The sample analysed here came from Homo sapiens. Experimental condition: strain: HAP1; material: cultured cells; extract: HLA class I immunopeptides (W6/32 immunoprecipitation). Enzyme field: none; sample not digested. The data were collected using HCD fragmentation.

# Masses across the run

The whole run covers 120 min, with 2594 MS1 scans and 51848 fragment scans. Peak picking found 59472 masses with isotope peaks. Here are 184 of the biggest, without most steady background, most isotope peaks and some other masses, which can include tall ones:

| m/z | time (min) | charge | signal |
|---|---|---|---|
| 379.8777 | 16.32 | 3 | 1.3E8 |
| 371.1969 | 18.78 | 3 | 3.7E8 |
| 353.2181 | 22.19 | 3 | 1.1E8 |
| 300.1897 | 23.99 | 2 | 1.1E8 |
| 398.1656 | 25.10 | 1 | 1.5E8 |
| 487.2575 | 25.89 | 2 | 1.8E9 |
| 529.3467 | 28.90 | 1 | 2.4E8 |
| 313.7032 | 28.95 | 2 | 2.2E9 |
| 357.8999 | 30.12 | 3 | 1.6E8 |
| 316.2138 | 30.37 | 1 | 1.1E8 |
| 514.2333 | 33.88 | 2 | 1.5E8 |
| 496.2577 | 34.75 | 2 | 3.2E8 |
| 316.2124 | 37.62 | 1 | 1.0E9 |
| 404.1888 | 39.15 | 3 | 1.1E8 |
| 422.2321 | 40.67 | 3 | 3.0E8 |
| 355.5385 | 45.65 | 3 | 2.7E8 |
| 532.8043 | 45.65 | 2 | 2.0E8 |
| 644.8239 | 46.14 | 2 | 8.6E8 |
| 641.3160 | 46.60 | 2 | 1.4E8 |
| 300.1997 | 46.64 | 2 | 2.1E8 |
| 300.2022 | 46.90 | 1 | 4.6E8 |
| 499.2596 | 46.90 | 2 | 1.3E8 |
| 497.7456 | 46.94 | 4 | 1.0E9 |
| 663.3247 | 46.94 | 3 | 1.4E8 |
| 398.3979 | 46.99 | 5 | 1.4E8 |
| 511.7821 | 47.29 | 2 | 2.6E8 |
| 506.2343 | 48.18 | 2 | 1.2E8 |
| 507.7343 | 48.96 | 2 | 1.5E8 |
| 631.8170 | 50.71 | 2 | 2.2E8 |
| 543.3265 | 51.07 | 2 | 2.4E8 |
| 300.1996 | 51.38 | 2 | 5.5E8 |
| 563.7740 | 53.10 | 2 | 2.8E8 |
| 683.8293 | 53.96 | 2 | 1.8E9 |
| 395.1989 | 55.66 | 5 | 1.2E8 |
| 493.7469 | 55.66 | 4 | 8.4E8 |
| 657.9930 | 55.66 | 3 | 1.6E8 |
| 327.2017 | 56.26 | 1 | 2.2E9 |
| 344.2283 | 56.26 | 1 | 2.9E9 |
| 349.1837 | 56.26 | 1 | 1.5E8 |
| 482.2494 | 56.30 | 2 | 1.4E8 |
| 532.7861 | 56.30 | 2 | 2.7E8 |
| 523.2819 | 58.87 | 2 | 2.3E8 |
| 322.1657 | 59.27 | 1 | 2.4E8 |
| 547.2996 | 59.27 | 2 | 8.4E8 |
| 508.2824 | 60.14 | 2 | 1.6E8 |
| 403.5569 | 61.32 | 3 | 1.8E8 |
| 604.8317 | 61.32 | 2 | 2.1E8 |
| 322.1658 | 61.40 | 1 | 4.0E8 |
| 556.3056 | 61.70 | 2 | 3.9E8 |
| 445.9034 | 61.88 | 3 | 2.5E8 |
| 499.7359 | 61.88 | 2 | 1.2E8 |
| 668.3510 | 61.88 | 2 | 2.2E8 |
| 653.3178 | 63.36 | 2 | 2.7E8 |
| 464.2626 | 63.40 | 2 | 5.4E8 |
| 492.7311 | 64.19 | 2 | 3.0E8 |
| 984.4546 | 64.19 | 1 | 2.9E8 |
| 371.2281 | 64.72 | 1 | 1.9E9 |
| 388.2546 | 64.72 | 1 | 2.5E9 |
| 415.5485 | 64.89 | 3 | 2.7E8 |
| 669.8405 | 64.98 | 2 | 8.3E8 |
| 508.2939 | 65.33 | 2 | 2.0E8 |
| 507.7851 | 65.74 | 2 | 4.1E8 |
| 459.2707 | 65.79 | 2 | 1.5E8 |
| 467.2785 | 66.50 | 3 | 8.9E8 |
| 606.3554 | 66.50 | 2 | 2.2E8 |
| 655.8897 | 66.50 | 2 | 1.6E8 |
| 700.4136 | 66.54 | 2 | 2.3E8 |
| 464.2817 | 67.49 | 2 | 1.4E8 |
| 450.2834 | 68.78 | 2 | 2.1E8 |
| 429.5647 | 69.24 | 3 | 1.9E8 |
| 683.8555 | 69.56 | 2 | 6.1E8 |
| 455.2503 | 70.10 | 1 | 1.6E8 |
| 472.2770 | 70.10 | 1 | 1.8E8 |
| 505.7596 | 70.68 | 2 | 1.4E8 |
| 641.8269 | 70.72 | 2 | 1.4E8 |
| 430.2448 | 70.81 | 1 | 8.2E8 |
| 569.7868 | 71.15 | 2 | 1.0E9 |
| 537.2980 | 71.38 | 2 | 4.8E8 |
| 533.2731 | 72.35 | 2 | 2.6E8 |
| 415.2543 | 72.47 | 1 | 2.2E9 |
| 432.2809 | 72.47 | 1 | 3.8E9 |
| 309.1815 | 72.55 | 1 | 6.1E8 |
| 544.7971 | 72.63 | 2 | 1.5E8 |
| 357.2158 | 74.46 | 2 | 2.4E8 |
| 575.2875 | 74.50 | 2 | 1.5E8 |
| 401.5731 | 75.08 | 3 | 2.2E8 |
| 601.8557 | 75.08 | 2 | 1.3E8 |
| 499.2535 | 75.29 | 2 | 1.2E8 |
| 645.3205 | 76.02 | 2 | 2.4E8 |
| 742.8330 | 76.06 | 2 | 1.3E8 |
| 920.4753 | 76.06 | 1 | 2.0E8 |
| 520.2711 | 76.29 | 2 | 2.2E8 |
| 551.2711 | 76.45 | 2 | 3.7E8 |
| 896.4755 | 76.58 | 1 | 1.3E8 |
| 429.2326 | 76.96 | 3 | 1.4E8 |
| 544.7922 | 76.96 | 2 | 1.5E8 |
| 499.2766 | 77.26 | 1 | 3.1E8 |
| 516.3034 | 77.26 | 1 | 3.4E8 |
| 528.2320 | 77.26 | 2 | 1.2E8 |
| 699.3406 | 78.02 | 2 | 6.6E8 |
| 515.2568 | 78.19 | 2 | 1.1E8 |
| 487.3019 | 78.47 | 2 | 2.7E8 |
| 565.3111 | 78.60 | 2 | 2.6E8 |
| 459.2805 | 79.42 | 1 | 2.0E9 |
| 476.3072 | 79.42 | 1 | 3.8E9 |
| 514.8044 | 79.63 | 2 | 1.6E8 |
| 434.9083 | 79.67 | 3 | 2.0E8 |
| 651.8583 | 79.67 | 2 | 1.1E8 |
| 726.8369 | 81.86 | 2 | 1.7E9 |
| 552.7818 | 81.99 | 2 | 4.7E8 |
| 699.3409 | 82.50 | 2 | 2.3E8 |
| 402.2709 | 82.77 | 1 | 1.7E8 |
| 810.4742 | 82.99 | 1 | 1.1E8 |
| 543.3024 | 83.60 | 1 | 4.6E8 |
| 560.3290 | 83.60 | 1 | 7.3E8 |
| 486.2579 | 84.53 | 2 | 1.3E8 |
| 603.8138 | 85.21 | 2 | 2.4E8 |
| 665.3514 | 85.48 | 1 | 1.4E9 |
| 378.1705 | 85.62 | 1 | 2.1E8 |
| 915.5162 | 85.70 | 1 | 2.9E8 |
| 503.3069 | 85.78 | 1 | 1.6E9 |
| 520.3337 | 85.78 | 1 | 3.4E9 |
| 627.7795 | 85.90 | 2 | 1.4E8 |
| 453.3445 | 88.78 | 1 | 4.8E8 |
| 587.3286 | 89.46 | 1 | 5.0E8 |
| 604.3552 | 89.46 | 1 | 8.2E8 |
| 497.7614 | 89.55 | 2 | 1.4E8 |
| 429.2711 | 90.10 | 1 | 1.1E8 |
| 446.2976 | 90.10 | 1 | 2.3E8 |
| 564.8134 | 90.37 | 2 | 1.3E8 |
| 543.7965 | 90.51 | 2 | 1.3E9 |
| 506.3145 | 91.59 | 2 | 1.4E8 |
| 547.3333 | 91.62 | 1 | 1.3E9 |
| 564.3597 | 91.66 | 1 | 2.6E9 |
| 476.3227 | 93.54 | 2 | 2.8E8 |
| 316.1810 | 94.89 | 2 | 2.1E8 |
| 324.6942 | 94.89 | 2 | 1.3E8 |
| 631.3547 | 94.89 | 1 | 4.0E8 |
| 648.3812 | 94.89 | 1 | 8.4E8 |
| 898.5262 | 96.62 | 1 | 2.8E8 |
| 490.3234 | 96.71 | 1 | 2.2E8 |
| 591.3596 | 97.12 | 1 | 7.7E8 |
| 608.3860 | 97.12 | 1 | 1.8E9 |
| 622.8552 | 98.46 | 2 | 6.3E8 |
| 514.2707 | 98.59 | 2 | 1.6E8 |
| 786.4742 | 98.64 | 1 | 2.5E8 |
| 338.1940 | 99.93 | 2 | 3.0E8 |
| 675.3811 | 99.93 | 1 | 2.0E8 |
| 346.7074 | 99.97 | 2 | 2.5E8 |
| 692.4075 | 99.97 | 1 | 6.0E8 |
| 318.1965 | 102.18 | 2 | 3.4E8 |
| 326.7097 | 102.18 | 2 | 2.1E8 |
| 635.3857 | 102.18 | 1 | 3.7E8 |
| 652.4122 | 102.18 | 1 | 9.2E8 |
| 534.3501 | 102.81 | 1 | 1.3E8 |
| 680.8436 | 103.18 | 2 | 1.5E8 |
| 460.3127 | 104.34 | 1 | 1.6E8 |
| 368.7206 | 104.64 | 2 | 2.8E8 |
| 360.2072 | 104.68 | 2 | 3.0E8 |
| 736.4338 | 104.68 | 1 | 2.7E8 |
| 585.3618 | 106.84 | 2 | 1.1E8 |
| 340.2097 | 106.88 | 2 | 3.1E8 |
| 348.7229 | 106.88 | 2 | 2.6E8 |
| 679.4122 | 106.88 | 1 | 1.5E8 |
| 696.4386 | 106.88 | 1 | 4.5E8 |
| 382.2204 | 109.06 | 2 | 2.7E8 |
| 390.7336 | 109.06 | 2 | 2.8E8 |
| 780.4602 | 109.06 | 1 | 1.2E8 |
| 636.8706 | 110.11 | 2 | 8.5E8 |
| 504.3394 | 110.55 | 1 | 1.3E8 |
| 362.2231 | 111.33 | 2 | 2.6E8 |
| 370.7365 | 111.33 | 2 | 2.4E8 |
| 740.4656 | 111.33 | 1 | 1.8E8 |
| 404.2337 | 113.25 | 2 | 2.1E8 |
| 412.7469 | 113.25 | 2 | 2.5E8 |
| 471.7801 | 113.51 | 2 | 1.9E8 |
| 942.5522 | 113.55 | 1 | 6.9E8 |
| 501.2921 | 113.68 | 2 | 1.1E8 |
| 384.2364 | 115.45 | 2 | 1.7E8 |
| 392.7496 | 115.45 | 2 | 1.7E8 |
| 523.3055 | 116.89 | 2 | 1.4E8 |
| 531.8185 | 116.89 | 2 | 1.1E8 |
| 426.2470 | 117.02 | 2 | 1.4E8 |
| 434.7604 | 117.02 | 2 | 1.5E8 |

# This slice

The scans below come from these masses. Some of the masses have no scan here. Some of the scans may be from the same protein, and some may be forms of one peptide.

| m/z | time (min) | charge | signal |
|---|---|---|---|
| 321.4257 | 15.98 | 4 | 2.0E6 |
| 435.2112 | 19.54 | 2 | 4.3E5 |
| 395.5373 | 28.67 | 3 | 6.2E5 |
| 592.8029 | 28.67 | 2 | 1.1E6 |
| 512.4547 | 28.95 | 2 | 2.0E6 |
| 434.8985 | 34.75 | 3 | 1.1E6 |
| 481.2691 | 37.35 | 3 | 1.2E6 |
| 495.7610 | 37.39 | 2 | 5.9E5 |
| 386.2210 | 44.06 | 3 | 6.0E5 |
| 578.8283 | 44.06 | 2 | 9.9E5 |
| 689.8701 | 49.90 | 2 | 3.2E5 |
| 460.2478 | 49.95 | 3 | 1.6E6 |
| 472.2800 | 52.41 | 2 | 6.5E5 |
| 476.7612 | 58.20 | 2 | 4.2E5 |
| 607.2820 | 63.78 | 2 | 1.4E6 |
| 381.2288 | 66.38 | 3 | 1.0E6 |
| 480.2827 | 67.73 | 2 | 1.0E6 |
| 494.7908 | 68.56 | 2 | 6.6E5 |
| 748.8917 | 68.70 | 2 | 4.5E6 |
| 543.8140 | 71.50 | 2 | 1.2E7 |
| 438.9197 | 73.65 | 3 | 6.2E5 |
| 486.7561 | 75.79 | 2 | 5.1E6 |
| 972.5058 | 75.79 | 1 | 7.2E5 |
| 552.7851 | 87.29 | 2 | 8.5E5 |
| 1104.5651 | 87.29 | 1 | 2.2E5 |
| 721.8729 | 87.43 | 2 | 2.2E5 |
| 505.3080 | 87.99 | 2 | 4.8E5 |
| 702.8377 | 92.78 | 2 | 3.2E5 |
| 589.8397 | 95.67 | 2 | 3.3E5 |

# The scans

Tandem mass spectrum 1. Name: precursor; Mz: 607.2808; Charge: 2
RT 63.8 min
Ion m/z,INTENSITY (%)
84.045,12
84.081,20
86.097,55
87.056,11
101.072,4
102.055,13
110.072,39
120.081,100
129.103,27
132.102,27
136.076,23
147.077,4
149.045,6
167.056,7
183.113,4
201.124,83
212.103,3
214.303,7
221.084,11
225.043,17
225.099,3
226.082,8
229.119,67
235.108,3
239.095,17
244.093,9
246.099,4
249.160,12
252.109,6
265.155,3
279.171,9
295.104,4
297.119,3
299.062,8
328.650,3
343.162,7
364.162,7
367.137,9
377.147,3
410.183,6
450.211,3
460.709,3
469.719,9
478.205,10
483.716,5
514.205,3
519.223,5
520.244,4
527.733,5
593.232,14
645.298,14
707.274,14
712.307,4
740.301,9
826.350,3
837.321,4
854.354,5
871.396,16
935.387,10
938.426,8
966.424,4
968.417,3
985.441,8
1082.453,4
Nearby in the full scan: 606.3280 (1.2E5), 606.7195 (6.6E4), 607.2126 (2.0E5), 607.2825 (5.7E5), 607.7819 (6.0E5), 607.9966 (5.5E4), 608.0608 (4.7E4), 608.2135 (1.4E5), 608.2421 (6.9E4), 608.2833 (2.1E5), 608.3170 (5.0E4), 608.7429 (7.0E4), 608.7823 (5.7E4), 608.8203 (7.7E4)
Proposed peptides:
#1 VENPEHNDFL 99%
Protein: Septin-2 (SEPTIN2, Q15019)
Peak labels: 132.102: y1+; 279.171: y2+; 645.298: y5+; 871.396: y7+; 985.441: y8+; 229.119: b2+; 343.162: b3+; 935.387: b8+; 1082.453: b9+; 968.417: y8-NH3+; 201.124: a2+; 212.103: int. NP; 226.082: int. EN-H2O; 244.093: int. EN; 252.109: int. HN; 364.162: int. PEH; 367.137: int. HND; 377.147: int. NDF; 478.205: int. NPEH; 514.205: int. HNDF; 593.232: int. PEHND; 740.301: int. PEHNDF; 84.045: imm. E-H2O; 86.097: imm. L/I; 87.056: imm. N; 102.055: imm. E; 110.072: imm. H; 120.081: imm. F

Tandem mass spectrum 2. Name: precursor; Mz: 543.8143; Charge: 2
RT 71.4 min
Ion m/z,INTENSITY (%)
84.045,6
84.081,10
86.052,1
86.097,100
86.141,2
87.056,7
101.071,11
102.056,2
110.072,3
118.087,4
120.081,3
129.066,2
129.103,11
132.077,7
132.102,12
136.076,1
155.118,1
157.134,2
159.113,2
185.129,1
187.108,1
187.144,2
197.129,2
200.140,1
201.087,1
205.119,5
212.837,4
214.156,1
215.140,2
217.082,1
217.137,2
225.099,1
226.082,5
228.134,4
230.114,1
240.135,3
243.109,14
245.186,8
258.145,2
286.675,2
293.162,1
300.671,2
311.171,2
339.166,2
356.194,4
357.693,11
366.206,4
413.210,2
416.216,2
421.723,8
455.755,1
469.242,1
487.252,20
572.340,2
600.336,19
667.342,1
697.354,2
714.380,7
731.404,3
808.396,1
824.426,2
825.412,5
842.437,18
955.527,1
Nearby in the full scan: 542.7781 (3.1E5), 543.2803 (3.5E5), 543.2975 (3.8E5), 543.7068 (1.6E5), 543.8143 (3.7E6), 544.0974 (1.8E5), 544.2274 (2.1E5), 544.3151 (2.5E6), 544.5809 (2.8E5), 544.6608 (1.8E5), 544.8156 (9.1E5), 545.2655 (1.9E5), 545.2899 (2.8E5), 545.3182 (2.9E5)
Proposed peptides:
#1 KESAAINQIL 99%
Protein: Transcription factor 7-like 1 (TCF7L1, Q9HCS4) (or a close relative)
Peak labels: 132.102: y1+; 245.186: y2+; 258.145: b2+; 416.216: b4+; 487.252: b5+; 600.336: b6+; 300.671: b6++; 714.380: b7+; 357.693: b7++; 842.437: b8+; 421.723: b8++; 955.527: b9+; 240.135: b2-H2O+; 469.242: b5-H2O+; 697.354: b7-NH3+; 824.426: b8-H2O+; 825.412: b8-NH3+; 413.210: b8-NH3++; 572.340: a6+; 157.134: int. AI-CO; 185.129: int. AI; 200.140: int. IN-CO; 217.082: int. ES; 228.134: int. IN; 230.114: int. SAA; 243.109: int. NQ; 356.194: int. INQ; 84.045: imm. E-H2O; 84.081: imm. K-NH3; 86.097: imm. L/I; 87.056: imm. N; 101.071: imm. Q; 102.056: imm. E

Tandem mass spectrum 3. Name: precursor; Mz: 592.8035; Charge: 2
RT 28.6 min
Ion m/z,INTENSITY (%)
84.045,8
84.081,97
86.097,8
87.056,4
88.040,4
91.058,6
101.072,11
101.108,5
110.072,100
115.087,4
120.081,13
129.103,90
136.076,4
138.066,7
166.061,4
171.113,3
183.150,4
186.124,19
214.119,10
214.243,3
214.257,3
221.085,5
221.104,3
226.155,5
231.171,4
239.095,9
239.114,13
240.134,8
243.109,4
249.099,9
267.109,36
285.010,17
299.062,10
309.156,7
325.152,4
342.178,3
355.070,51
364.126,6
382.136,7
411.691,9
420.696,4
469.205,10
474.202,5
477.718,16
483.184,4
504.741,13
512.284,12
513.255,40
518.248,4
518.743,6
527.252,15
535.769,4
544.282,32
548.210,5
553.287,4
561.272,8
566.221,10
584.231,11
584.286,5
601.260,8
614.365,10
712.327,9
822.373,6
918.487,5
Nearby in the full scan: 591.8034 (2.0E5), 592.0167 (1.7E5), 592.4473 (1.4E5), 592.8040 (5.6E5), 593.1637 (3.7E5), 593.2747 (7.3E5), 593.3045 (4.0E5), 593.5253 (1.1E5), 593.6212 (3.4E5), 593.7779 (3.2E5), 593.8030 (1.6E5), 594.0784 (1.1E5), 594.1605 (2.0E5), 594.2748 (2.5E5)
Proposed peptides:
#1 HEDTTKQNVL 99%
Protein: TBC1 domain family member 8 (TBC1D8, O95759)
Peak labels: 231.171: y2+; 918.487: y8+; 267.109: b2+; 382.136: b3+; 483.184: b4+; 584.231: b5+; 712.327: b6+; 420.696: b7++; 477.718: b8++; 527.252: b9++; 249.099: b2-H2O+; 364.126: b3-H2O+; 566.221: b5-H2O+; 822.373: b7-H2O+; 411.691: b7-H2O++; 469.205: b8-NH3++; 518.248: b9-H2O++; 518.743: b9-NH3++; 239.114: a2+; 584.286: parent-NH3++; 342.178: int. QNV; 84.045: imm. E-H2O; 84.081: imm. K-NH3; 86.097: imm. L/I; 87.056: imm. N; 88.040: imm. D; 101.072: imm. Q; 101.108: imm. K; 110.072: imm. H

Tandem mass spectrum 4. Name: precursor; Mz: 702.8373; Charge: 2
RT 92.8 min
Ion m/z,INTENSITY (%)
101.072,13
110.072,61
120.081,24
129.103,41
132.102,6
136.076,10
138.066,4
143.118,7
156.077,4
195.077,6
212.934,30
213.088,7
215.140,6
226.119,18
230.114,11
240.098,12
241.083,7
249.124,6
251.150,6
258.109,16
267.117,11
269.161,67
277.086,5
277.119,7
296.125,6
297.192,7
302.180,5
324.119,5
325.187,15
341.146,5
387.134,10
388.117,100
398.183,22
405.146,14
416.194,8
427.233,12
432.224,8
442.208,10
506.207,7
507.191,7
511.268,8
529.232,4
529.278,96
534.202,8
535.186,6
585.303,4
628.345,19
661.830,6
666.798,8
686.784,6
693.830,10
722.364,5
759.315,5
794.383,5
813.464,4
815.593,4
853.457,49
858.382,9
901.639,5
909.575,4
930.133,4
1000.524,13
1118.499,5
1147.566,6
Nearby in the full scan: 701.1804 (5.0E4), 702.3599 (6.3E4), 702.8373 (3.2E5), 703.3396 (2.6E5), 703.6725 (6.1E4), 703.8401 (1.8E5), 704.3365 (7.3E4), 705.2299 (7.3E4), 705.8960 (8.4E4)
Proposed peptides:
#1 QEM[Oxidation]FPQVPYHL 99%
Protein: E3 ubiquitin-protein ligase AMFR (AMFR, Q9UKV5)
Peak labels: 132.102: y1+; 269.161: y2+; 432.224: y3+; 529.278: y4+; 628.345: y5+; 853.457: y7+; 427.233: y7++; 1000.524: y8+; 1147.566: y9+; 258.109: b2+; 405.146: b3+; 251.150: y2-H2O+; 511.268: y4-H2O+; 240.098: b2-H2O+; 241.083: b2-NH3+; 341.146: b3-CH4SO+; 387.134: b3-H2O+; 388.117: b3-NH3+; 534.202: b4-H2O+; 535.186: b4-NH3+; 759.315: b6-H2O+; 858.382: b7-H2O+; 1118.499: b9-H2O+; 101.072: a1+; 230.114: a2+; 693.830: parent-H2O++; 226.119: int. PQ; 277.086: int. EM[Oxidation]; 325.187: int. PQV; 398.183: int. PYH; 585.303: int. PQVPY; 722.364: int. PQVPYH; 110.072: imm. H; 120.081: imm. F; 136.076: imm. Y

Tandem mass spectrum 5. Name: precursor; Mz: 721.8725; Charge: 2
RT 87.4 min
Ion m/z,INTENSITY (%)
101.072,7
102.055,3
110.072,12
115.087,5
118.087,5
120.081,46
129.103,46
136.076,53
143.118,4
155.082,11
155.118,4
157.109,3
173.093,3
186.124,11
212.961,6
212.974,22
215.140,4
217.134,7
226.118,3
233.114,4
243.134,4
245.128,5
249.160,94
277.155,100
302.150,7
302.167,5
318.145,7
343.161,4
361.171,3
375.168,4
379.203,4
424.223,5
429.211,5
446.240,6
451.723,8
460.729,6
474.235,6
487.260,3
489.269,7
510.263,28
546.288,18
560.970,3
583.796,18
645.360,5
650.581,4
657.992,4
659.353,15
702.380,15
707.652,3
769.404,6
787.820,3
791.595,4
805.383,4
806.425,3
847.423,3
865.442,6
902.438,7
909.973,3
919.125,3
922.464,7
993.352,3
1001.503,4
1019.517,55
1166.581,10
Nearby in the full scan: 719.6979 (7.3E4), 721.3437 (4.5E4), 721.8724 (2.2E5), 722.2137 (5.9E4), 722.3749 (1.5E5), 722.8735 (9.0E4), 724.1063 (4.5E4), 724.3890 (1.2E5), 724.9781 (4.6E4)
Proposed peptides:
#1 YLFPGYGVGKQDV 99%
Protein: RNA-binding protein MEX3A (MEX3A, A1L020)
Peak labels: 118.087: y1+; 233.114: y2+; 361.171: y3+; 489.269: y4+; 546.288: y5+; 645.360: y6+; 702.380: y7+; 865.442: y8+; 922.464: y9+; 1019.517: y10+; 510.263: y10++; 1166.581: y11+; 583.796: y11++; 277.155: b2+; 424.223: b3+; 343.161: y3-H2O+; 1001.503: y10-H2O+; 249.160: a2+; 155.082: int. PG; 186.124: int. GK; 217.134: int. FP-CO; 245.128: int. FP; 302.150: int. FPG; 318.145: int. PGY; 375.168: int. PGYG; 429.211: int. GKQD; 474.235: int. PGYGV; 101.072: imm. Q; 120.081: imm. F; 136.076: imm. Y

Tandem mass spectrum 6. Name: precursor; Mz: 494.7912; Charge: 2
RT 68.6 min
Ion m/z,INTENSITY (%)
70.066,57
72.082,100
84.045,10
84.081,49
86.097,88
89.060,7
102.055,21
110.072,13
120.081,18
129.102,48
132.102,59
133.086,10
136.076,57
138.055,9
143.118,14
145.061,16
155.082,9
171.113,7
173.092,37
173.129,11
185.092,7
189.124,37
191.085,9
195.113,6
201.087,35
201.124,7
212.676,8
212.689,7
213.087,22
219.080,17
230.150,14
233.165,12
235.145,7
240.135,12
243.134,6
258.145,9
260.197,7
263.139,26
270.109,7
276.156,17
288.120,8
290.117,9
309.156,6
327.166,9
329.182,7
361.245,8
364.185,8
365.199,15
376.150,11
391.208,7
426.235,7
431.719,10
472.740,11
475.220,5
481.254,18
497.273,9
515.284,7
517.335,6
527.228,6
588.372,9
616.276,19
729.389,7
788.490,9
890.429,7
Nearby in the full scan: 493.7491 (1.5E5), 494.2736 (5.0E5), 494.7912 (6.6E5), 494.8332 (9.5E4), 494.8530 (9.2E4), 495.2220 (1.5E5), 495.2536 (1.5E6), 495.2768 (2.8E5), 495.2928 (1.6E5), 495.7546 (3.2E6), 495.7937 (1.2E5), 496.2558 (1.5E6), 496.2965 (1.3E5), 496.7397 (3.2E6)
Proposed peptides:
#1 AESLAGVTKL 99%
Protein: Tyrosine-protein phosphatase non-receptor type 13 (PTPN13, Q12923)
Peak labels: 132.102: y1+; 260.197: y2+; 361.245: y3+; 517.335: y5+; 588.372: y6+; 788.490: y8+; 201.087: b2+; 288.120: b3+; 270.109: b3-H2O+; 173.092: a2+; 240.135: int. GVT-H2O; 258.145: int. GVT; 329.182: int. SLAG; 72.082: imm. V; 84.045: imm. E-H2O; 84.081: imm. K-NH3; 86.097: imm. L/I; 102.055: imm. E

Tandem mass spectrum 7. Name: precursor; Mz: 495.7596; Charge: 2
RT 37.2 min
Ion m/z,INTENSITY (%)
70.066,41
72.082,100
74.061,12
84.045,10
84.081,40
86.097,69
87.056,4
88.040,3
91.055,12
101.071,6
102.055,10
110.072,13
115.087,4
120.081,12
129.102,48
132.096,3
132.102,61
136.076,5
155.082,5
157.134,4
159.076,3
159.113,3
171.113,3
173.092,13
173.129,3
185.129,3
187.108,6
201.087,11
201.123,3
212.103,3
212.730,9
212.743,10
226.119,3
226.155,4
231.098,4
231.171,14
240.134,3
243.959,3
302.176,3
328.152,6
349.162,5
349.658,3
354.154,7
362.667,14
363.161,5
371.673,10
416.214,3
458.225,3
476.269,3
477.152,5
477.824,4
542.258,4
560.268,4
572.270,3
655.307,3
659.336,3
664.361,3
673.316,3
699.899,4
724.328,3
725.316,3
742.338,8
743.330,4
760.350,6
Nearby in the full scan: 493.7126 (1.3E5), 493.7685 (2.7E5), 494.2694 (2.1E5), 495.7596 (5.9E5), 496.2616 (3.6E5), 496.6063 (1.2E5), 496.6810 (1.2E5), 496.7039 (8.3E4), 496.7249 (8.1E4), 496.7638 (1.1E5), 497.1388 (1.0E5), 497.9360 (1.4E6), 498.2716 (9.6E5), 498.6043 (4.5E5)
Proposed peptides:
#1 AEKENTSVL 95%
Protein: Transcription initiation factor TFIID subunit 8 (TAF8, Q7Z7C8)
Peak labels: 132.102: y1+; 231.171: y2+; 201.087: b2+; 458.225: b4+; 572.270: b5+; 673.316: b6+; 760.350: b7+; 655.307: b6-H2O+; 742.338: b7-H2O+; 371.673: b7-H2O++; 173.092: a2+; 159.113: int. SV-CO; 187.108: int. SV; 72.082: imm. V; 74.061: imm. T; 84.045: imm. E-H2O; 84.081: imm. K-NH3; 86.097: imm. L/I; 87.056: imm. N; 102.055: imm. E

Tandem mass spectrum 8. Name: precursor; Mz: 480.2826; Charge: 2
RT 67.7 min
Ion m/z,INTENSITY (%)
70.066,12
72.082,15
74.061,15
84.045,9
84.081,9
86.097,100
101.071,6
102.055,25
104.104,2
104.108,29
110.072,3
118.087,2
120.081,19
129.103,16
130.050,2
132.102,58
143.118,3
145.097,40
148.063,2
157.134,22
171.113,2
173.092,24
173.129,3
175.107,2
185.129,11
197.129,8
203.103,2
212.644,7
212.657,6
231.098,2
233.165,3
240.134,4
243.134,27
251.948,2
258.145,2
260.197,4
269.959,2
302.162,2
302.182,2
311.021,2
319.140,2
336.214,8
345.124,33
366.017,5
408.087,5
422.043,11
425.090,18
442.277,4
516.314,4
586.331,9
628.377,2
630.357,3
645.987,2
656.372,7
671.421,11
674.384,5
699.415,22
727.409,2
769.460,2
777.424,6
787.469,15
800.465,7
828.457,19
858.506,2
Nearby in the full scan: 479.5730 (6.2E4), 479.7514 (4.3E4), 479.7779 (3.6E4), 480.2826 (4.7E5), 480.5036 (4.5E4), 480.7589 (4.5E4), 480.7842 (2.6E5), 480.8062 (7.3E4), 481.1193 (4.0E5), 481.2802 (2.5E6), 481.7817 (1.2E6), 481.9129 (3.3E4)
Proposed peptides:
#1 TAIRSGLEL 99%
Protein: Sister chromatid cohesion protein PDS5 homolog A (PDS5A, Q29RF7)
Peak labels: 132.102: y1+; 674.384: y6+; 787.469: y7+; 858.506: y8+; 173.092: b2+; 442.277: b4+; 586.331: b6+; 699.415: b7+; 828.457: b8+; 243.134: y2-H2O+; 656.372: y6-H2O+; 769.460: y7-H2O+; 74.061: a1+; 145.097: a2+; 671.421: a7+; 800.465: a8+; 143.118: int. GL-CO; 157.134: int. AI-CO; 171.113: int. GL; 185.129: int. AI; 240.134: int. SGL-H2O; 258.145: int. SGL; 84.045: imm. E-H2O; 86.097: imm. L/I; 102.055: imm. E

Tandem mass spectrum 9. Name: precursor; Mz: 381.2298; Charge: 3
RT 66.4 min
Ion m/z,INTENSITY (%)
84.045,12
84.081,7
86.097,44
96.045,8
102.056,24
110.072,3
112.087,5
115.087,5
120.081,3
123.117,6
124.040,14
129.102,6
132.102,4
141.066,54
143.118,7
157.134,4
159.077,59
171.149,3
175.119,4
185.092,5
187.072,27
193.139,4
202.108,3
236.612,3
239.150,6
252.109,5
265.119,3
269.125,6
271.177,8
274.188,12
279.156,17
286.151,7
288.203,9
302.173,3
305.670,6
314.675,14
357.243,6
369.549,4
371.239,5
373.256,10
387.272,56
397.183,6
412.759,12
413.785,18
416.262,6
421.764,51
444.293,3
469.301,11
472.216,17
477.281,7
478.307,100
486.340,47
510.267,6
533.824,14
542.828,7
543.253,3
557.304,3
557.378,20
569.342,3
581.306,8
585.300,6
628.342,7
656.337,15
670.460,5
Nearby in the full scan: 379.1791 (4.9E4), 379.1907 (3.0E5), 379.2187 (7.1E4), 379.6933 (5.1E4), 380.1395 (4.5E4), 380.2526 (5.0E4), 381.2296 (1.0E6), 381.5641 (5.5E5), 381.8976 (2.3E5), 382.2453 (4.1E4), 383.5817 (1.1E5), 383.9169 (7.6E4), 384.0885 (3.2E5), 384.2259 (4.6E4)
Proposed peptides:
#1 GEERLAVVRL 99%
Protein: Sister chromatid cohesion protein PDS5 homolog A (PDS5A, Q29RF7)
Peak labels: 132.102: y1+; 288.203: y2+; 387.272: y3+; 486.340: y4+; 557.378: y5+; 670.460: y6+; 413.785: y7++; 478.307: y8++; 542.828: y9++; 187.072: b2+; 472.216: b4+; 236.612: b4++; 585.300: b5+; 656.337: b6+; 271.177: y2-NH3+; 469.301: y8-H2O++; 533.824: y9-H2O++; 159.077: a2+; 557.304: a5+; 628.342: a6+; 286.151: int. ER; 84.045: imm. E-H2O; 86.097: imm. L/I; 102.056: imm. E; 112.087: imm. R-NH3

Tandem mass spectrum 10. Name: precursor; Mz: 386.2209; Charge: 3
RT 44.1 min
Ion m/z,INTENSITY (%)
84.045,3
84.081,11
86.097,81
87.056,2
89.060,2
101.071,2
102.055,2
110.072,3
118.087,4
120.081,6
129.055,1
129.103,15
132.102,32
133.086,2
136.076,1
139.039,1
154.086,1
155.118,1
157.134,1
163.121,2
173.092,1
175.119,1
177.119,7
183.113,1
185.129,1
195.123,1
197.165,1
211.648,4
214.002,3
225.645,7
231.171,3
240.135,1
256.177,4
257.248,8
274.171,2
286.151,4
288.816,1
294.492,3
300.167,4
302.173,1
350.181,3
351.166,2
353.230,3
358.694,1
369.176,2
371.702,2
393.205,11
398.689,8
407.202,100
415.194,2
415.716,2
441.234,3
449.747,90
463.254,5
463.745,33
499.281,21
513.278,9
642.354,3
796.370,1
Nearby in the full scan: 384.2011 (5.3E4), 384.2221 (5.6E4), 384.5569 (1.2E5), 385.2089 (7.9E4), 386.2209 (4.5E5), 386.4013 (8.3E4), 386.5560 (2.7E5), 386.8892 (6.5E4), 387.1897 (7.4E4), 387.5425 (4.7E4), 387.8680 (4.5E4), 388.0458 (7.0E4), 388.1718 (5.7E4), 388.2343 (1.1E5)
Proposed peptides:
#1 REERQNIVL 99%
Protein: Vacuole membrane protein 1 (VMP1, Q96GC9)
Peak labels: 132.102: y1+; 231.171: y2+; 286.151: b2+; 415.194: b3+; 350.181: b5++; 407.202: b6++; 463.745: b7++; 513.278: b8++; 796.370: b6-NH3+; 398.689: b6-NH3++; 84.045: imm. E-H2O; 86.097: imm. L/I; 87.056: imm. N; 101.071: imm. Q; 102.055: imm. E

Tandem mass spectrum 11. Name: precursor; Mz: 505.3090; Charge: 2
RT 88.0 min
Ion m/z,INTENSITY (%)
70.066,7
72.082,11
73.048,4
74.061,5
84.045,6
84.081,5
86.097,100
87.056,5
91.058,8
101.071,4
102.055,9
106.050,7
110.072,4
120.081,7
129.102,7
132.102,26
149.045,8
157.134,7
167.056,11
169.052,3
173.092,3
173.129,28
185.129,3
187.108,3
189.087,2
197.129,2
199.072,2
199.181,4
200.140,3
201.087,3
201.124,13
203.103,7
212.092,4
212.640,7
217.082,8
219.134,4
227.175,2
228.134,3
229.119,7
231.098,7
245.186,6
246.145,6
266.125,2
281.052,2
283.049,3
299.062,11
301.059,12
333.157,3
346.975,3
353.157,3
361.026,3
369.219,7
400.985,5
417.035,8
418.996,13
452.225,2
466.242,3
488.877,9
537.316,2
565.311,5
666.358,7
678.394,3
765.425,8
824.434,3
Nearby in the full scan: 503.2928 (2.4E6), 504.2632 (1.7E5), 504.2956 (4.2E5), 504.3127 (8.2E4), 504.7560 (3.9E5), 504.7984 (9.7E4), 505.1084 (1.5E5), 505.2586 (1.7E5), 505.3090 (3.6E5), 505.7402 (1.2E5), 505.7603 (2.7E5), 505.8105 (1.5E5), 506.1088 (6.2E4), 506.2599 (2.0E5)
Proposed peptides:
#1 SLLSHQVLL 95%
Protein: Brefeldin A-inhibited guanine nucleotide-exchange protein 3 (ARFGEF3, Q5TH69)
Peak labels: 132.102: y1+; 245.186: y2+; 201.124: b2+; 666.358: b6+; 765.425: b7+; 227.175: y2-H2O+; 678.394: y6-H2O+; 173.129: a2+; 200.140: int. QV-CO; 228.134: int. QV; 266.125: int. HQ; 353.157: int. SHQ; 452.225: int. SHQV; 466.242: int. LSHQ; 72.082: imm. V; 84.045: imm. Q-NH3; 86.097: imm. L/I; 101.071: imm. Q; 110.072: imm. H

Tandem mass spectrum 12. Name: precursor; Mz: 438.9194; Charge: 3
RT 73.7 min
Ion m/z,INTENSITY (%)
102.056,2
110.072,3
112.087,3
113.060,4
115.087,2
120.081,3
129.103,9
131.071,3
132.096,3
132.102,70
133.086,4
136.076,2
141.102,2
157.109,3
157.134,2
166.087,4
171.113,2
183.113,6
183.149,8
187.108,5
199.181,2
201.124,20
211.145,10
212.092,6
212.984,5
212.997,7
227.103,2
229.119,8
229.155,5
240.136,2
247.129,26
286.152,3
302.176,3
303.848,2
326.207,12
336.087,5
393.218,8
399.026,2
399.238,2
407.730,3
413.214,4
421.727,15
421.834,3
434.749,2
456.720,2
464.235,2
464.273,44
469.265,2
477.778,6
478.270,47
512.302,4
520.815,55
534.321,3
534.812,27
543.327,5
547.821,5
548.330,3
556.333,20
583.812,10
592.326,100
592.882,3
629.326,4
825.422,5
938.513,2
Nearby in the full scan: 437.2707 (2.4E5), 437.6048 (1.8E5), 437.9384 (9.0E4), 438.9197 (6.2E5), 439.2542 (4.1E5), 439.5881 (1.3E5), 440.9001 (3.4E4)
Proposed peptides:
#1 REITERGLIDL 99%
Protein: Protein ELYS (AHCTF1, Q8WYP5)
Peak labels: 132.102: y1+; 247.129: y2+; 286.152: b2+; 399.238: b3+; 629.326: b5+; 393.218: b6++; 421.727: b7++; 478.270: b8++; 534.812: b9++; 592.326: b10++; 229.119: y2-H2O+; 825.422: b7-NH3+; 413.214: b7-NH3++; 938.513: b8-NH3+; 469.265: b8-H2O++; 583.812: b10-NH3++; 171.113: int. GL; 102.056: imm. E; 112.087: imm. R-NH3

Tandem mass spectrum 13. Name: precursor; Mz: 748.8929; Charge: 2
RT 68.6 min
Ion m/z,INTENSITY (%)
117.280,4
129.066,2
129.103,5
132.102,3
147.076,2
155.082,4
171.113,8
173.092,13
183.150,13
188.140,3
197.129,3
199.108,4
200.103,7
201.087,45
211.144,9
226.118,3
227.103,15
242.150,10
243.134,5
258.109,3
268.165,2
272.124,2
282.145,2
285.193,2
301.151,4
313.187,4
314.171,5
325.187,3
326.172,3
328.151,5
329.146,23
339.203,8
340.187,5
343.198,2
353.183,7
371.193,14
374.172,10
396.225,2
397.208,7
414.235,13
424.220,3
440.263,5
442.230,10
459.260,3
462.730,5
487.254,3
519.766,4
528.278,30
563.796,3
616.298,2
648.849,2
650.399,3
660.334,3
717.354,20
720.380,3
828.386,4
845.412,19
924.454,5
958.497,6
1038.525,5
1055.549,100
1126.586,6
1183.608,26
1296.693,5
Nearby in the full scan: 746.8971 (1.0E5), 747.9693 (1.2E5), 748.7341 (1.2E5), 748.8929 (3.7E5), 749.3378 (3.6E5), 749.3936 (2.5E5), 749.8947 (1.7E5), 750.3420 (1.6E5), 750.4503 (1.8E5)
Proposed peptides:
#1 AEIGAPIQGNREEL 99%
Protein: Splicing factor 3B subunit 2 (SF3B2, Q13435)
Peak labels: 132.102: y1+; 660.334: y5+; 717.354: y6+; 845.412: y7+; 958.497: y8+; 1055.549: y9+; 528.278: y9++; 1126.586: y10+; 563.796: y10++; 1183.608: y11+; 1296.693: y12+; 648.849: y12++; 201.087: b2+; 314.171: b3+; 371.193: b4+; 442.230: b5+; 243.134: y2-H2O+; 828.386: y7-NH3+; 1038.525: y9-NH3+; 519.766: y9-NH3++; 353.183: b4-H2O+; 424.220: b5-H2O+; 173.092: a2+; 343.198: a4+; 414.235: a5+; 129.066: int. GA; 171.113: int. IG; 183.150: int. PI-CO; 211.144: int. PI; 226.118: int. GAP; 242.150: int. IQ; 339.203: int. PIQ; 396.225: int. PIQG

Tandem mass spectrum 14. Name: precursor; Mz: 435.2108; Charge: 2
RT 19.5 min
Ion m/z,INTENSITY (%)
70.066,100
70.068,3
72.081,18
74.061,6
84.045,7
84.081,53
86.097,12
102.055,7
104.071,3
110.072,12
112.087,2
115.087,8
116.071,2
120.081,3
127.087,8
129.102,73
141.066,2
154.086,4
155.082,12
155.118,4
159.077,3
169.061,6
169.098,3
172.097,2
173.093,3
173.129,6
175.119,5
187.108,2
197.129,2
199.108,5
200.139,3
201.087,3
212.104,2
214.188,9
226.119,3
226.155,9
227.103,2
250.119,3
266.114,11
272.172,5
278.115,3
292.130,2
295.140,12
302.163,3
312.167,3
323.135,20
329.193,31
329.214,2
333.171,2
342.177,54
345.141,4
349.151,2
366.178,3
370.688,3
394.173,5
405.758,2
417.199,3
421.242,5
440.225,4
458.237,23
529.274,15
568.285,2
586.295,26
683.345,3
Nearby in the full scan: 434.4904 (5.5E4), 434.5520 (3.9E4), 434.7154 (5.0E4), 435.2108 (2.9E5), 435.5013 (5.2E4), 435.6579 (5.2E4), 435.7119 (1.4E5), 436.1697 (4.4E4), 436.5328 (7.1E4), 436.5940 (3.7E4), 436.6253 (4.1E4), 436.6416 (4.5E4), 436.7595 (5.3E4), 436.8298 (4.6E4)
Proposed peptides:
#1 EGPGAEGPR 99%
Protein: Transcription intermediary factor 1-beta (TRIM28, Q13263)
Peak labels: 175.119: y1+; 272.172: y2+; 329.193: y3+; 458.237: y4+; 529.274: y5+; 586.295: y6+; 683.345: y7+; 342.177: y7++; 370.688: y8++; 312.167: y3-NH3+; 440.225: y4-H2O+; 568.285: y6-H2O+; 333.171: y7-H2O++; 169.061: b2-H2O+; 266.114: b3-H2O+; 323.135: b4-H2O+; 394.173: b5-H2O+; 102.055: a1+; 159.077: a2+; 127.087: int. GP-CO; 155.082: int. GP; 173.093: int. AE-CO; 201.087: int. AE; 212.104: int. GPG; 226.119: int. PGA; 70.066: imm. P; 84.045: imm. E-H2O; 112.087: imm. R-NH3

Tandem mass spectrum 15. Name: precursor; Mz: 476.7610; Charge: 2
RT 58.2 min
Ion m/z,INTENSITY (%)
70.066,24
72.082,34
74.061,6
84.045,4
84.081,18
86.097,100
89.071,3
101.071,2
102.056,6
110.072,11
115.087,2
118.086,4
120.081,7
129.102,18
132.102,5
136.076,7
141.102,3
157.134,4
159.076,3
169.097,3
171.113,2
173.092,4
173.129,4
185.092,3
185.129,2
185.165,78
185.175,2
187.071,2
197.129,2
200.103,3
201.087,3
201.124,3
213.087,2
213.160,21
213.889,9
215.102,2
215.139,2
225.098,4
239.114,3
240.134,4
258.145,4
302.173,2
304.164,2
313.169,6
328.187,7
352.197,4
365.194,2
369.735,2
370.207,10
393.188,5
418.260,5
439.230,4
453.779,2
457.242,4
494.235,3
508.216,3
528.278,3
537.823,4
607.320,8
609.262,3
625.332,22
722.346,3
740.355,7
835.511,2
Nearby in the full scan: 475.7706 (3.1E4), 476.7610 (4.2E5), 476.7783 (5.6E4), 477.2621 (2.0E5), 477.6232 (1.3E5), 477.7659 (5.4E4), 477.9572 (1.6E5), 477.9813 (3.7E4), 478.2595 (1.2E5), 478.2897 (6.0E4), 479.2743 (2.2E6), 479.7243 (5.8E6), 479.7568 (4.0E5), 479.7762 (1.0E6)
Proposed peptides:
#1 LVDPASHTL 99%
Protein: Semaphorin-4F (SEMA4F, O95754)
Peak labels: 132.102: y1+; 370.207: y3+; 457.242: y4+; 528.278: y5+; 625.332: y6+; 313.169: y6++; 740.355: y7+; 213.160: b2+; 328.187: b3+; 215.139: y2-H2O+; 352.197: y3-H2O+; 439.230: y4-H2O+; 607.320: y6-H2O+; 304.164: y6-H2O++; 722.346: y7-H2O+; 185.165: a2+; 141.102: int. PA-CO; 159.076: int. AS; 169.097: int. PA; 185.092: int. DP-CO; 213.087: int. DP; 215.102: int. VD; 225.098: int. SH; 239.114: int. HT; 393.188: int. PASH; 494.235: int. PASHT; 70.066: imm. P; 72.082: imm. V; 74.061: imm. T; 86.097: imm. L/I; 110.072: imm. H

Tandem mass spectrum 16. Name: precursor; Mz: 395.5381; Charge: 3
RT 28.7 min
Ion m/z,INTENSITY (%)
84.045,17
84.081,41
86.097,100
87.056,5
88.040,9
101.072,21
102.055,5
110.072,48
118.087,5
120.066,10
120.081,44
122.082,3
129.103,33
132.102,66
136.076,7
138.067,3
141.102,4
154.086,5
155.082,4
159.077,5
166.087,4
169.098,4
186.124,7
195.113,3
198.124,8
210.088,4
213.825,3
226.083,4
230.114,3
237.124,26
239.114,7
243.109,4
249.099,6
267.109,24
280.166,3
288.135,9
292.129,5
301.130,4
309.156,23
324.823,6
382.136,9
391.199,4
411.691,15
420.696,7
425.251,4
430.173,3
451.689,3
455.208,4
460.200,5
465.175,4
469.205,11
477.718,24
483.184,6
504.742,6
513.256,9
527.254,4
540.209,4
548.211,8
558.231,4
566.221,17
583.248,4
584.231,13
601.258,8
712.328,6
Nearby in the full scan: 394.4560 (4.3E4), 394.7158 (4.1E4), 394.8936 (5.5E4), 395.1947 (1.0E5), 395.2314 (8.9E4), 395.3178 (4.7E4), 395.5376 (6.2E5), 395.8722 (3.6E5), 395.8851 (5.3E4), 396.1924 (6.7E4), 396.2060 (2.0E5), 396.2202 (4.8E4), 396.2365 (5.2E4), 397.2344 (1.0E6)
Same neutral mass as scan 3, at another charge and at about the same time. Shared peaks include that scan's b2+, b3+, b4+, b5+, b6+, b7++, b8++ and b9++.
Proposed peptides:
#1 HEDTTKQNVL 99%
Protein: TBC1 domain family member 8 (TBC1D8, O95759)
Peak labels: 132.102: y1+; 267.109: b2+; 382.136: b3+; 483.184: b4+; 584.231: b5+; 712.328: b6+; 420.696: b7++; 477.718: b8++; 527.254: b9++; 249.099: b2-H2O+; 465.175: b4-H2O+; 566.221: b5-H2O+; 411.691: b7-H2O++; 469.205: b8-NH3++; 239.114: a2+; 243.109: int. QN; 84.045: imm. E-H2O; 84.081: imm. K-NH3; 86.097: imm. L/I; 87.056: imm. N; 88.040: imm. D; 101.072: imm. Q; 102.055: imm. E; 110.072: imm. H

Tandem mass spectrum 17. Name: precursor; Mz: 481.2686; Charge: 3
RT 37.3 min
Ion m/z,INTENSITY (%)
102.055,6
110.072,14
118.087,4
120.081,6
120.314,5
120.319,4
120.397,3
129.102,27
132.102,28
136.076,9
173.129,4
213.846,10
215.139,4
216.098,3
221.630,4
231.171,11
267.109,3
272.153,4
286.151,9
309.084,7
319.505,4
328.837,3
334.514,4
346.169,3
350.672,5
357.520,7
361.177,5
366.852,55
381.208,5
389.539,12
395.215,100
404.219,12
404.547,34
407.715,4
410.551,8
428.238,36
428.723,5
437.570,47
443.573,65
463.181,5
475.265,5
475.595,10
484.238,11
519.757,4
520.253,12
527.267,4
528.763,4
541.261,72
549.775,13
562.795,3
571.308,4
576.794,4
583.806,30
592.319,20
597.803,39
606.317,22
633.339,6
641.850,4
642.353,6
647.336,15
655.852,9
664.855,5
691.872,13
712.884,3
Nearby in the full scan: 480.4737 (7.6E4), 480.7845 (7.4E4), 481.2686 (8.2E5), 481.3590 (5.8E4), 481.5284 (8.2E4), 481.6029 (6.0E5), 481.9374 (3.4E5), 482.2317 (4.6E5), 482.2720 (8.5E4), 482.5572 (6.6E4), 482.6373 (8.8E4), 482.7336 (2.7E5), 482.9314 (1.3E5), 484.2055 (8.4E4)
Compared with scan 10, the neutral mass is about 285.14 Da heavier. The peaks in common include scan 10's b2+, y1+ and y2+. Moved by the same mass, divided by the ion's charge: that scan's b6++ to 549.775 (b8++ here), b7++ to 606.317 (b9++ here), b8++ to 655.852 (b10++ here).
Proposed peptides:
#1 REREERQNIVL 99%
Protein: Vacuole membrane protein 1 (VMP1, Q96GC9)
Peak labels: 132.102: y1+; 231.171: y2+; 286.151: b2+; 221.630: b3++; 350.672: b5++; 428.723: b6++; 549.775: b8++; 606.317: b9++; 655.852: b10++; 484.238: b7-NH3++; 541.261: b8-NH3++; 597.803: b9-NH3++; 647.336: b10-NH3++; 475.265: parent-H2O+++; 475.595: parent-NH3+++; 102.055: imm. E

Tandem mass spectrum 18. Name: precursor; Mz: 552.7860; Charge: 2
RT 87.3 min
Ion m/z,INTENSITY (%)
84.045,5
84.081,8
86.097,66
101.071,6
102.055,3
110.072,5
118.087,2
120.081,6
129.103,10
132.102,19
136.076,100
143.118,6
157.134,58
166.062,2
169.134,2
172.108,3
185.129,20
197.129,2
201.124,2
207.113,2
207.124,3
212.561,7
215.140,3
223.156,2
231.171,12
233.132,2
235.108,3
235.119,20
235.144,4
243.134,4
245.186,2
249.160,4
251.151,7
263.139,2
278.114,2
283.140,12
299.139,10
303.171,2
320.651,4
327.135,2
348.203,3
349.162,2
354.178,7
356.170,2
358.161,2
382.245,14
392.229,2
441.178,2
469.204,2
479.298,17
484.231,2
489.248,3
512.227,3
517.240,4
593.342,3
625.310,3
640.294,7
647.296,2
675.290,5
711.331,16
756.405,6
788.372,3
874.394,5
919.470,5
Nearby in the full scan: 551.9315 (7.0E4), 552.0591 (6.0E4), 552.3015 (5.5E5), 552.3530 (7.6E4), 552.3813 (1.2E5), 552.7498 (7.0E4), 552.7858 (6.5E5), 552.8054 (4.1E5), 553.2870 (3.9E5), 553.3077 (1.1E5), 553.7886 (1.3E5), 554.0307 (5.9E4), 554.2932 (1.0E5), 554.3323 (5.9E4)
Proposed peptides:
#1 IEDPGQAYVL 99%
Protein: Tyrosine-protein phosphatase non-receptor type 13 (PTPN13, Q12923)
Peak labels: 132.102: y1+; 231.171: y2+; 243.134: b2+; 358.161: b3+; 640.294: b6+; 711.331: b7+; 874.394: b8+; 215.140: a2+; 207.113: int. AY-CO; 235.108: int. AY; 235.144: int. YV-CO; 263.139: int. YV; 283.140: int. PGQ; 354.178: int. PGQA; 517.240: int. PGQAY; 84.045: imm. E-H2O; 86.097: imm. L/I; 101.071: imm. Q; 102.055: imm. E; 136.076: imm. Y

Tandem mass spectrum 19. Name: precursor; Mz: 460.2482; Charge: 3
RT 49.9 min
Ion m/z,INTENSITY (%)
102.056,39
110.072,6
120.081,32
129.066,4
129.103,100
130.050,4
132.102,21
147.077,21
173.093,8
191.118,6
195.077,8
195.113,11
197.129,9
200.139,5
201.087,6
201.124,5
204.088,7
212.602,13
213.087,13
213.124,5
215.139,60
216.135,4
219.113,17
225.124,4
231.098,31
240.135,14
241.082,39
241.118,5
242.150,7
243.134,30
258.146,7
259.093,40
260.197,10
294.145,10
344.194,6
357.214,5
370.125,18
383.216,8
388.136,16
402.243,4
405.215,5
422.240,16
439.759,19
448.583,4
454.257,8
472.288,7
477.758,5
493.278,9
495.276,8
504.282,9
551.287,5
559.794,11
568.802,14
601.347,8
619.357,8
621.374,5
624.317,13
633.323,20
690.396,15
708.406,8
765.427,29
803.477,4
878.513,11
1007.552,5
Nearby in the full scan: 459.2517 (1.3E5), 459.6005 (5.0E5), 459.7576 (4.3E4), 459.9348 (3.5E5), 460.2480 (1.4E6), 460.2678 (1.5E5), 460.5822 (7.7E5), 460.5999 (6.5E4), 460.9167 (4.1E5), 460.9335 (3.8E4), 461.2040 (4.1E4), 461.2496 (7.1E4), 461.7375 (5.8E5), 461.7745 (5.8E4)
Proposed peptides:
#1 IEENKEKFTQL 95%
Protein: Structural maintenance of chromosomes protein 4 (SMC4, Q9NTJ3)
Peak labels: 132.102: y1+; 765.427: y6+; 383.216: y6++; 1007.552: y8+; 504.282: y8++; 568.802: y9++; 633.323: y10++; 243.134: b2+; 624.317: b10++; 242.150: y2-H2O+; 495.276: y8-H2O++; 559.794: y9-H2O++; 225.124: b2-H2O+; 551.287: b9-H2O++; 215.139: a2+; 405.215: int. EKF; 102.056: imm. E; 120.081: imm. F
Probably co-isolated: IEEELGSKAKFAG/3 at m/z 460.25, with 147.077: y2+; 294.145: y3+; 422.240: y4+; 493.278: y5+; 621.374: y6+; 708.406: y7+; 878.513: y9+

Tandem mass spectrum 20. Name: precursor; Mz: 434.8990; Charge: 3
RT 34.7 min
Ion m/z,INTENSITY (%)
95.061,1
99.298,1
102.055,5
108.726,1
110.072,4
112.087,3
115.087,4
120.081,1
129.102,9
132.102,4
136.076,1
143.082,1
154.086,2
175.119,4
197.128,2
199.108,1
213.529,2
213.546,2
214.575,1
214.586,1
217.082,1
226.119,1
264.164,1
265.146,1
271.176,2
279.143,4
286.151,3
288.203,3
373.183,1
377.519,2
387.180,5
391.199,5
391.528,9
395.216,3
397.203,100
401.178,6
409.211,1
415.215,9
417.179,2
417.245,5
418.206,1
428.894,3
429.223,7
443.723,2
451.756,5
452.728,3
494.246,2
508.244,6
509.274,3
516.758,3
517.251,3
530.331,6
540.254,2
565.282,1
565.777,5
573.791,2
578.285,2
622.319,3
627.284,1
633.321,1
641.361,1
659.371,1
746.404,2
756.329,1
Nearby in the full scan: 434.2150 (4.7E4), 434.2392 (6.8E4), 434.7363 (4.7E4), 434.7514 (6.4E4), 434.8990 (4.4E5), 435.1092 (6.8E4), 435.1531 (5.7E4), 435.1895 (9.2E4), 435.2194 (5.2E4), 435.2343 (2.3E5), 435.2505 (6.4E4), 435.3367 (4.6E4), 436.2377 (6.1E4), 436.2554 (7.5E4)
Proposed peptides:
#1 REDRSEIERL 99%
Protein: Centrosomal protein of 63 kDa (CEP63, Q96MT8)
Peak labels: 132.102: y1+; 288.203: y2+; 417.245: y3+; 530.331: y4+; 659.371: y5+; 746.404: y6+; 451.756: y7++; 509.274: y8++; 573.791: y9++; 286.151: b2+; 401.178: b3+; 279.143: b4++; 387.180: b6++; 443.723: b7++; 508.244: b8++; 271.176: y2-NH3+; 641.361: y5-H2O+; 565.282: y9-NH3++; 540.254: b4-NH3+; 627.284: b5-NH3+; 756.329: b6-NH3+; 373.183: a3+; 428.894: parent-H2O+++; 429.223: parent-NH3+++; 102.055: imm. E; 112.087: imm. R-NH3

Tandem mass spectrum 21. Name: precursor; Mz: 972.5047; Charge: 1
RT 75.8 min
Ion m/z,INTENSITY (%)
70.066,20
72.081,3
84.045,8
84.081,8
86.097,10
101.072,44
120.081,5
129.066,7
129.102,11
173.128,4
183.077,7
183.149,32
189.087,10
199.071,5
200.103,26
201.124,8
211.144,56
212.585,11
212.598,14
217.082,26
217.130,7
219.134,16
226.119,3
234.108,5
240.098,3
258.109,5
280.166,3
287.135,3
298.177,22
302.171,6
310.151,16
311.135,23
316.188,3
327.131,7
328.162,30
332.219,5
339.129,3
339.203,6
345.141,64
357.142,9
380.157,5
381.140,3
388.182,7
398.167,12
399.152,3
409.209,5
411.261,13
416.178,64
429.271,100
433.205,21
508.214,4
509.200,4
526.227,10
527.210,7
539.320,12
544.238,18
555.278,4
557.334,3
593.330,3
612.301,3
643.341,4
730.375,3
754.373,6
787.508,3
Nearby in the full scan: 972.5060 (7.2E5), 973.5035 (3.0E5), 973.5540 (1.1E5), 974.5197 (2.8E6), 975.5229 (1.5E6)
Proposed peptides:
#1 SEQAQPLSL 99%
Protein: Transcription factor 7-like 1 (TCF7L1, Q9HCS4)
Peak labels: 219.134: y2+; 332.219: y3+; 429.271: y4+; 557.334: y5+; 217.082: b2+; 345.141: b3+; 416.178: b4+; 544.238: b5+; 754.373: b7+; 201.124: y2-H2O+; 411.261: y4-H2O+; 539.320: y5-H2O+; 398.167: b4-H2O+; 399.152: b4-NH3+; 526.227: b5-H2O+; 527.210: b5-NH3+; 189.087: a2+; 388.182: a4+; 183.149: int. PL-CO; 200.103: int. QA; 211.144: int. PL; 226.119: int. QP; 240.098: int. EQ-H2O; 258.109: int. EQ; 280.166: int. PLS-H2O; 298.177: int. PLS; 328.162: int. QAQ; 339.203: int. QPL; 70.066: imm. P; 84.045: imm. E-H2O; 86.097: imm. L/I; 101.072: imm. Q

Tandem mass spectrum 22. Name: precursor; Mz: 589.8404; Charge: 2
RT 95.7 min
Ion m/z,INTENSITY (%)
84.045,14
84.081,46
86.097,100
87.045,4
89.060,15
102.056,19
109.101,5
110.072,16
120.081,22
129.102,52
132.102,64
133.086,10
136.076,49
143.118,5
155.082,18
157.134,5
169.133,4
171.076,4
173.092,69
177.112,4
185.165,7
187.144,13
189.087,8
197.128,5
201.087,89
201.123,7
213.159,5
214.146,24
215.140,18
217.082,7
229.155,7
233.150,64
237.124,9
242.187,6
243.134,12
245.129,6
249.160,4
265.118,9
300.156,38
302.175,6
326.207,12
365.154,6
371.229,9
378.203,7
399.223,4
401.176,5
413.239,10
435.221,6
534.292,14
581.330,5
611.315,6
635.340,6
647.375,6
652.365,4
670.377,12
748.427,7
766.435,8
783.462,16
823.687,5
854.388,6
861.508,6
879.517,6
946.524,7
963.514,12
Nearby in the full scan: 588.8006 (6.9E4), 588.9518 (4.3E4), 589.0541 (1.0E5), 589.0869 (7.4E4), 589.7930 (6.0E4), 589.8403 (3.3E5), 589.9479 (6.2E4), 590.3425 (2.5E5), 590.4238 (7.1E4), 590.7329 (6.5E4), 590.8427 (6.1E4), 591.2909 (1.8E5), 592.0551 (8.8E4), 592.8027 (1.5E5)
Proposed peptides:
#1 AEVLKELYTL 99%
Protein: Glycylpeptide N-tetradecanoyltransferase 2 (NMT2, O60551)
Peak labels: 132.102: y1+; 233.150: y2+; 766.435: y6+; 879.517: y7+; 201.087: b2+; 300.156: b3+; 413.239: b4+; 670.377: b6+; 783.462: b7+; 946.524: b8+; 215.140: y2-H2O+; 378.203: y3-H2O+; 748.427: y6-H2O+; 861.508: y7-H2O+; 652.365: b6-H2O+; 173.092: a2+; 185.165: int. VL-CO; 213.159: int. VL; 237.124: int. YT-CO; 242.187: int. LK; 243.134: int. EL; 265.118: int. YT; 371.229: int. LKE; 534.292: int. KELY; 84.045: imm. E-H2O; 84.081: imm. K-NH3; 86.097: imm. L/I; 102.056: imm. E; 136.076: imm. Y

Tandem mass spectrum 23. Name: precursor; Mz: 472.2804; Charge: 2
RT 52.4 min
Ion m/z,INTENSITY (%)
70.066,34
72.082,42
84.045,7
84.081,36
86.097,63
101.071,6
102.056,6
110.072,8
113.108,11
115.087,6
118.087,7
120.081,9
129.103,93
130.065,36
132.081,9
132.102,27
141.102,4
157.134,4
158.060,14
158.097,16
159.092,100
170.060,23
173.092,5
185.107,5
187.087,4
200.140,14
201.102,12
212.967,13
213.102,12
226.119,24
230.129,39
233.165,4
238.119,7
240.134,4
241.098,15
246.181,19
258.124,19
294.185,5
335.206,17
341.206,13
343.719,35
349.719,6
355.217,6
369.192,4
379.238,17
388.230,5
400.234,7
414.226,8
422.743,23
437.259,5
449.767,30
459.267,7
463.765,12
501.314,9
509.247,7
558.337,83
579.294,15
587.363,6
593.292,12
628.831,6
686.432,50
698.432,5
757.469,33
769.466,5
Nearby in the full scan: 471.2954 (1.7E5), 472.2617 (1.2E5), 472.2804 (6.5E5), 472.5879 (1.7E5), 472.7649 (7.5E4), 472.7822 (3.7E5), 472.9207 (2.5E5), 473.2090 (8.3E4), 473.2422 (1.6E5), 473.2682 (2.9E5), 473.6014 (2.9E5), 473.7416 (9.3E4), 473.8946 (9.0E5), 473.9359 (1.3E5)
Proposed peptides:
#1 WAKGIRNV 99%
Protein: Large ribosomal subunit protein eL31 (RPL31, P62899)
Peak labels: 118.087: y1+; 388.230: y3+; 501.314: y4+; 558.337: y5+; 686.432: y6+; 343.719: y6++; 757.469: y7+; 379.238: y7++; 258.124: b2+; 335.206: y6-NH3++; 369.192: b3-NH3+; 230.129: a2+; 463.765: parent-NH3++; 200.140: int. AK; 72.082: imm. V; 84.081: imm. K-NH3; 86.097: imm. L/I; 159.092: imm. W

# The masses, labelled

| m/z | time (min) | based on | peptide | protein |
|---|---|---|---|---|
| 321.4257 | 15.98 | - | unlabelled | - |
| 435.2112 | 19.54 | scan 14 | EGPGAEGPR | TRIM28 |
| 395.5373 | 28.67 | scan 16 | HEDTTKQNVL | TBC1D8 |
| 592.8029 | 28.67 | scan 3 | HEDTTKQNVL | TBC1D8 |
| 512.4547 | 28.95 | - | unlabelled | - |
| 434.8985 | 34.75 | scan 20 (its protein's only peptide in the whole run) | REDRSEIERL | CEP63 (rests on one peptide) |
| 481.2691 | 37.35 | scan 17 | REREERQNIVL | VMP1 |
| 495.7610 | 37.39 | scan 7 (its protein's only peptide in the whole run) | AEKENTSVL | TAF8 (rests on one peptide) |
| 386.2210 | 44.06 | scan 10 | REERQNIVL | VMP1 |
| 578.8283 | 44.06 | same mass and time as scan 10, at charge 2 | REERQNIVL | VMP1 |
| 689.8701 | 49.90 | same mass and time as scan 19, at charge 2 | IEENKEKFTQL | SMC4 |
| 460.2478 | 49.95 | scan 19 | IEENKEKFTQL | SMC4 |
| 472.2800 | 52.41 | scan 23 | WAKGIRNV | RPL31 |
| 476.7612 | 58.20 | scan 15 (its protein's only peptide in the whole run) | LVDPASHTL | SEMA4F (rests on one peptide) |
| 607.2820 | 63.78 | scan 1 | VENPEHNDFL | SEPTIN2 |
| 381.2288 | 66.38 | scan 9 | GEERLAVVRL | PDS5A |
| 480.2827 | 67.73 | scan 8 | TAIRSGLEL | PDS5A |
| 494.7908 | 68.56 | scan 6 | AESLAGVTKL | PTPN13 |
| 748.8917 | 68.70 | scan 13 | AEIGAPIQGNREEL | SF3B2 |
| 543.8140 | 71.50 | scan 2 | KESAAINQIL | TCF7L1 (or a close relative) |
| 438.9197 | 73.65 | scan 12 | REITERGLIDL | AHCTF1 |
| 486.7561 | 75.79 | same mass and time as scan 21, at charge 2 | SEQAQPLSL | TCF7L1 |
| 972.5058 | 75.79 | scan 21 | SEQAQPLSL | TCF7L1 |
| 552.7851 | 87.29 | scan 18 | IEDPGQAYVL | PTPN13 |
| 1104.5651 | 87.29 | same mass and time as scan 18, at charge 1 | IEDPGQAYVL | PTPN13 |
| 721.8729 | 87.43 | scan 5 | YLFPGYGVGKQDV | MEX3A |
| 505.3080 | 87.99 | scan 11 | SLLSHQVLL | ARFGEF3 |
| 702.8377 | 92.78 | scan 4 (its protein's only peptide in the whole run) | QEM[Oxidation]FPQVPYHL | AMFR (rests on one peptide) |
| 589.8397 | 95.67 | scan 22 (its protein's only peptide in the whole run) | AEVLKELYTL | NMT2 (rests on one peptide) |

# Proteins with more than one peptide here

- Scans 2 and 21: 2 peptides of Transcription factor 7-like 1 (TCF7L1, Q9HCS4). These scans cover residues 371-380 and 497-505 of its 588 residues. 1 of the peptides could also come from a close relative.
- Scans 6 and 18: 2 peptides of Tyrosine-protein phosphatase non-receptor type 13 (PTPN13, Q12923). These scans cover residues 1012-1021 and 1046-1055 of its 2485 residues.
- Scans 8 and 9: 2 peptides of Sister chromatid cohesion protein PDS5 homolog A (PDS5A, Q29RF7). These scans cover residues 296-305 and 654-662 of its 1337 residues.
- Scans 10 and 17: 2 peptides of Vacuole membrane protein 1 (VMP1, Q96GC9). These scans cover residues 36-46 of its 406 residues.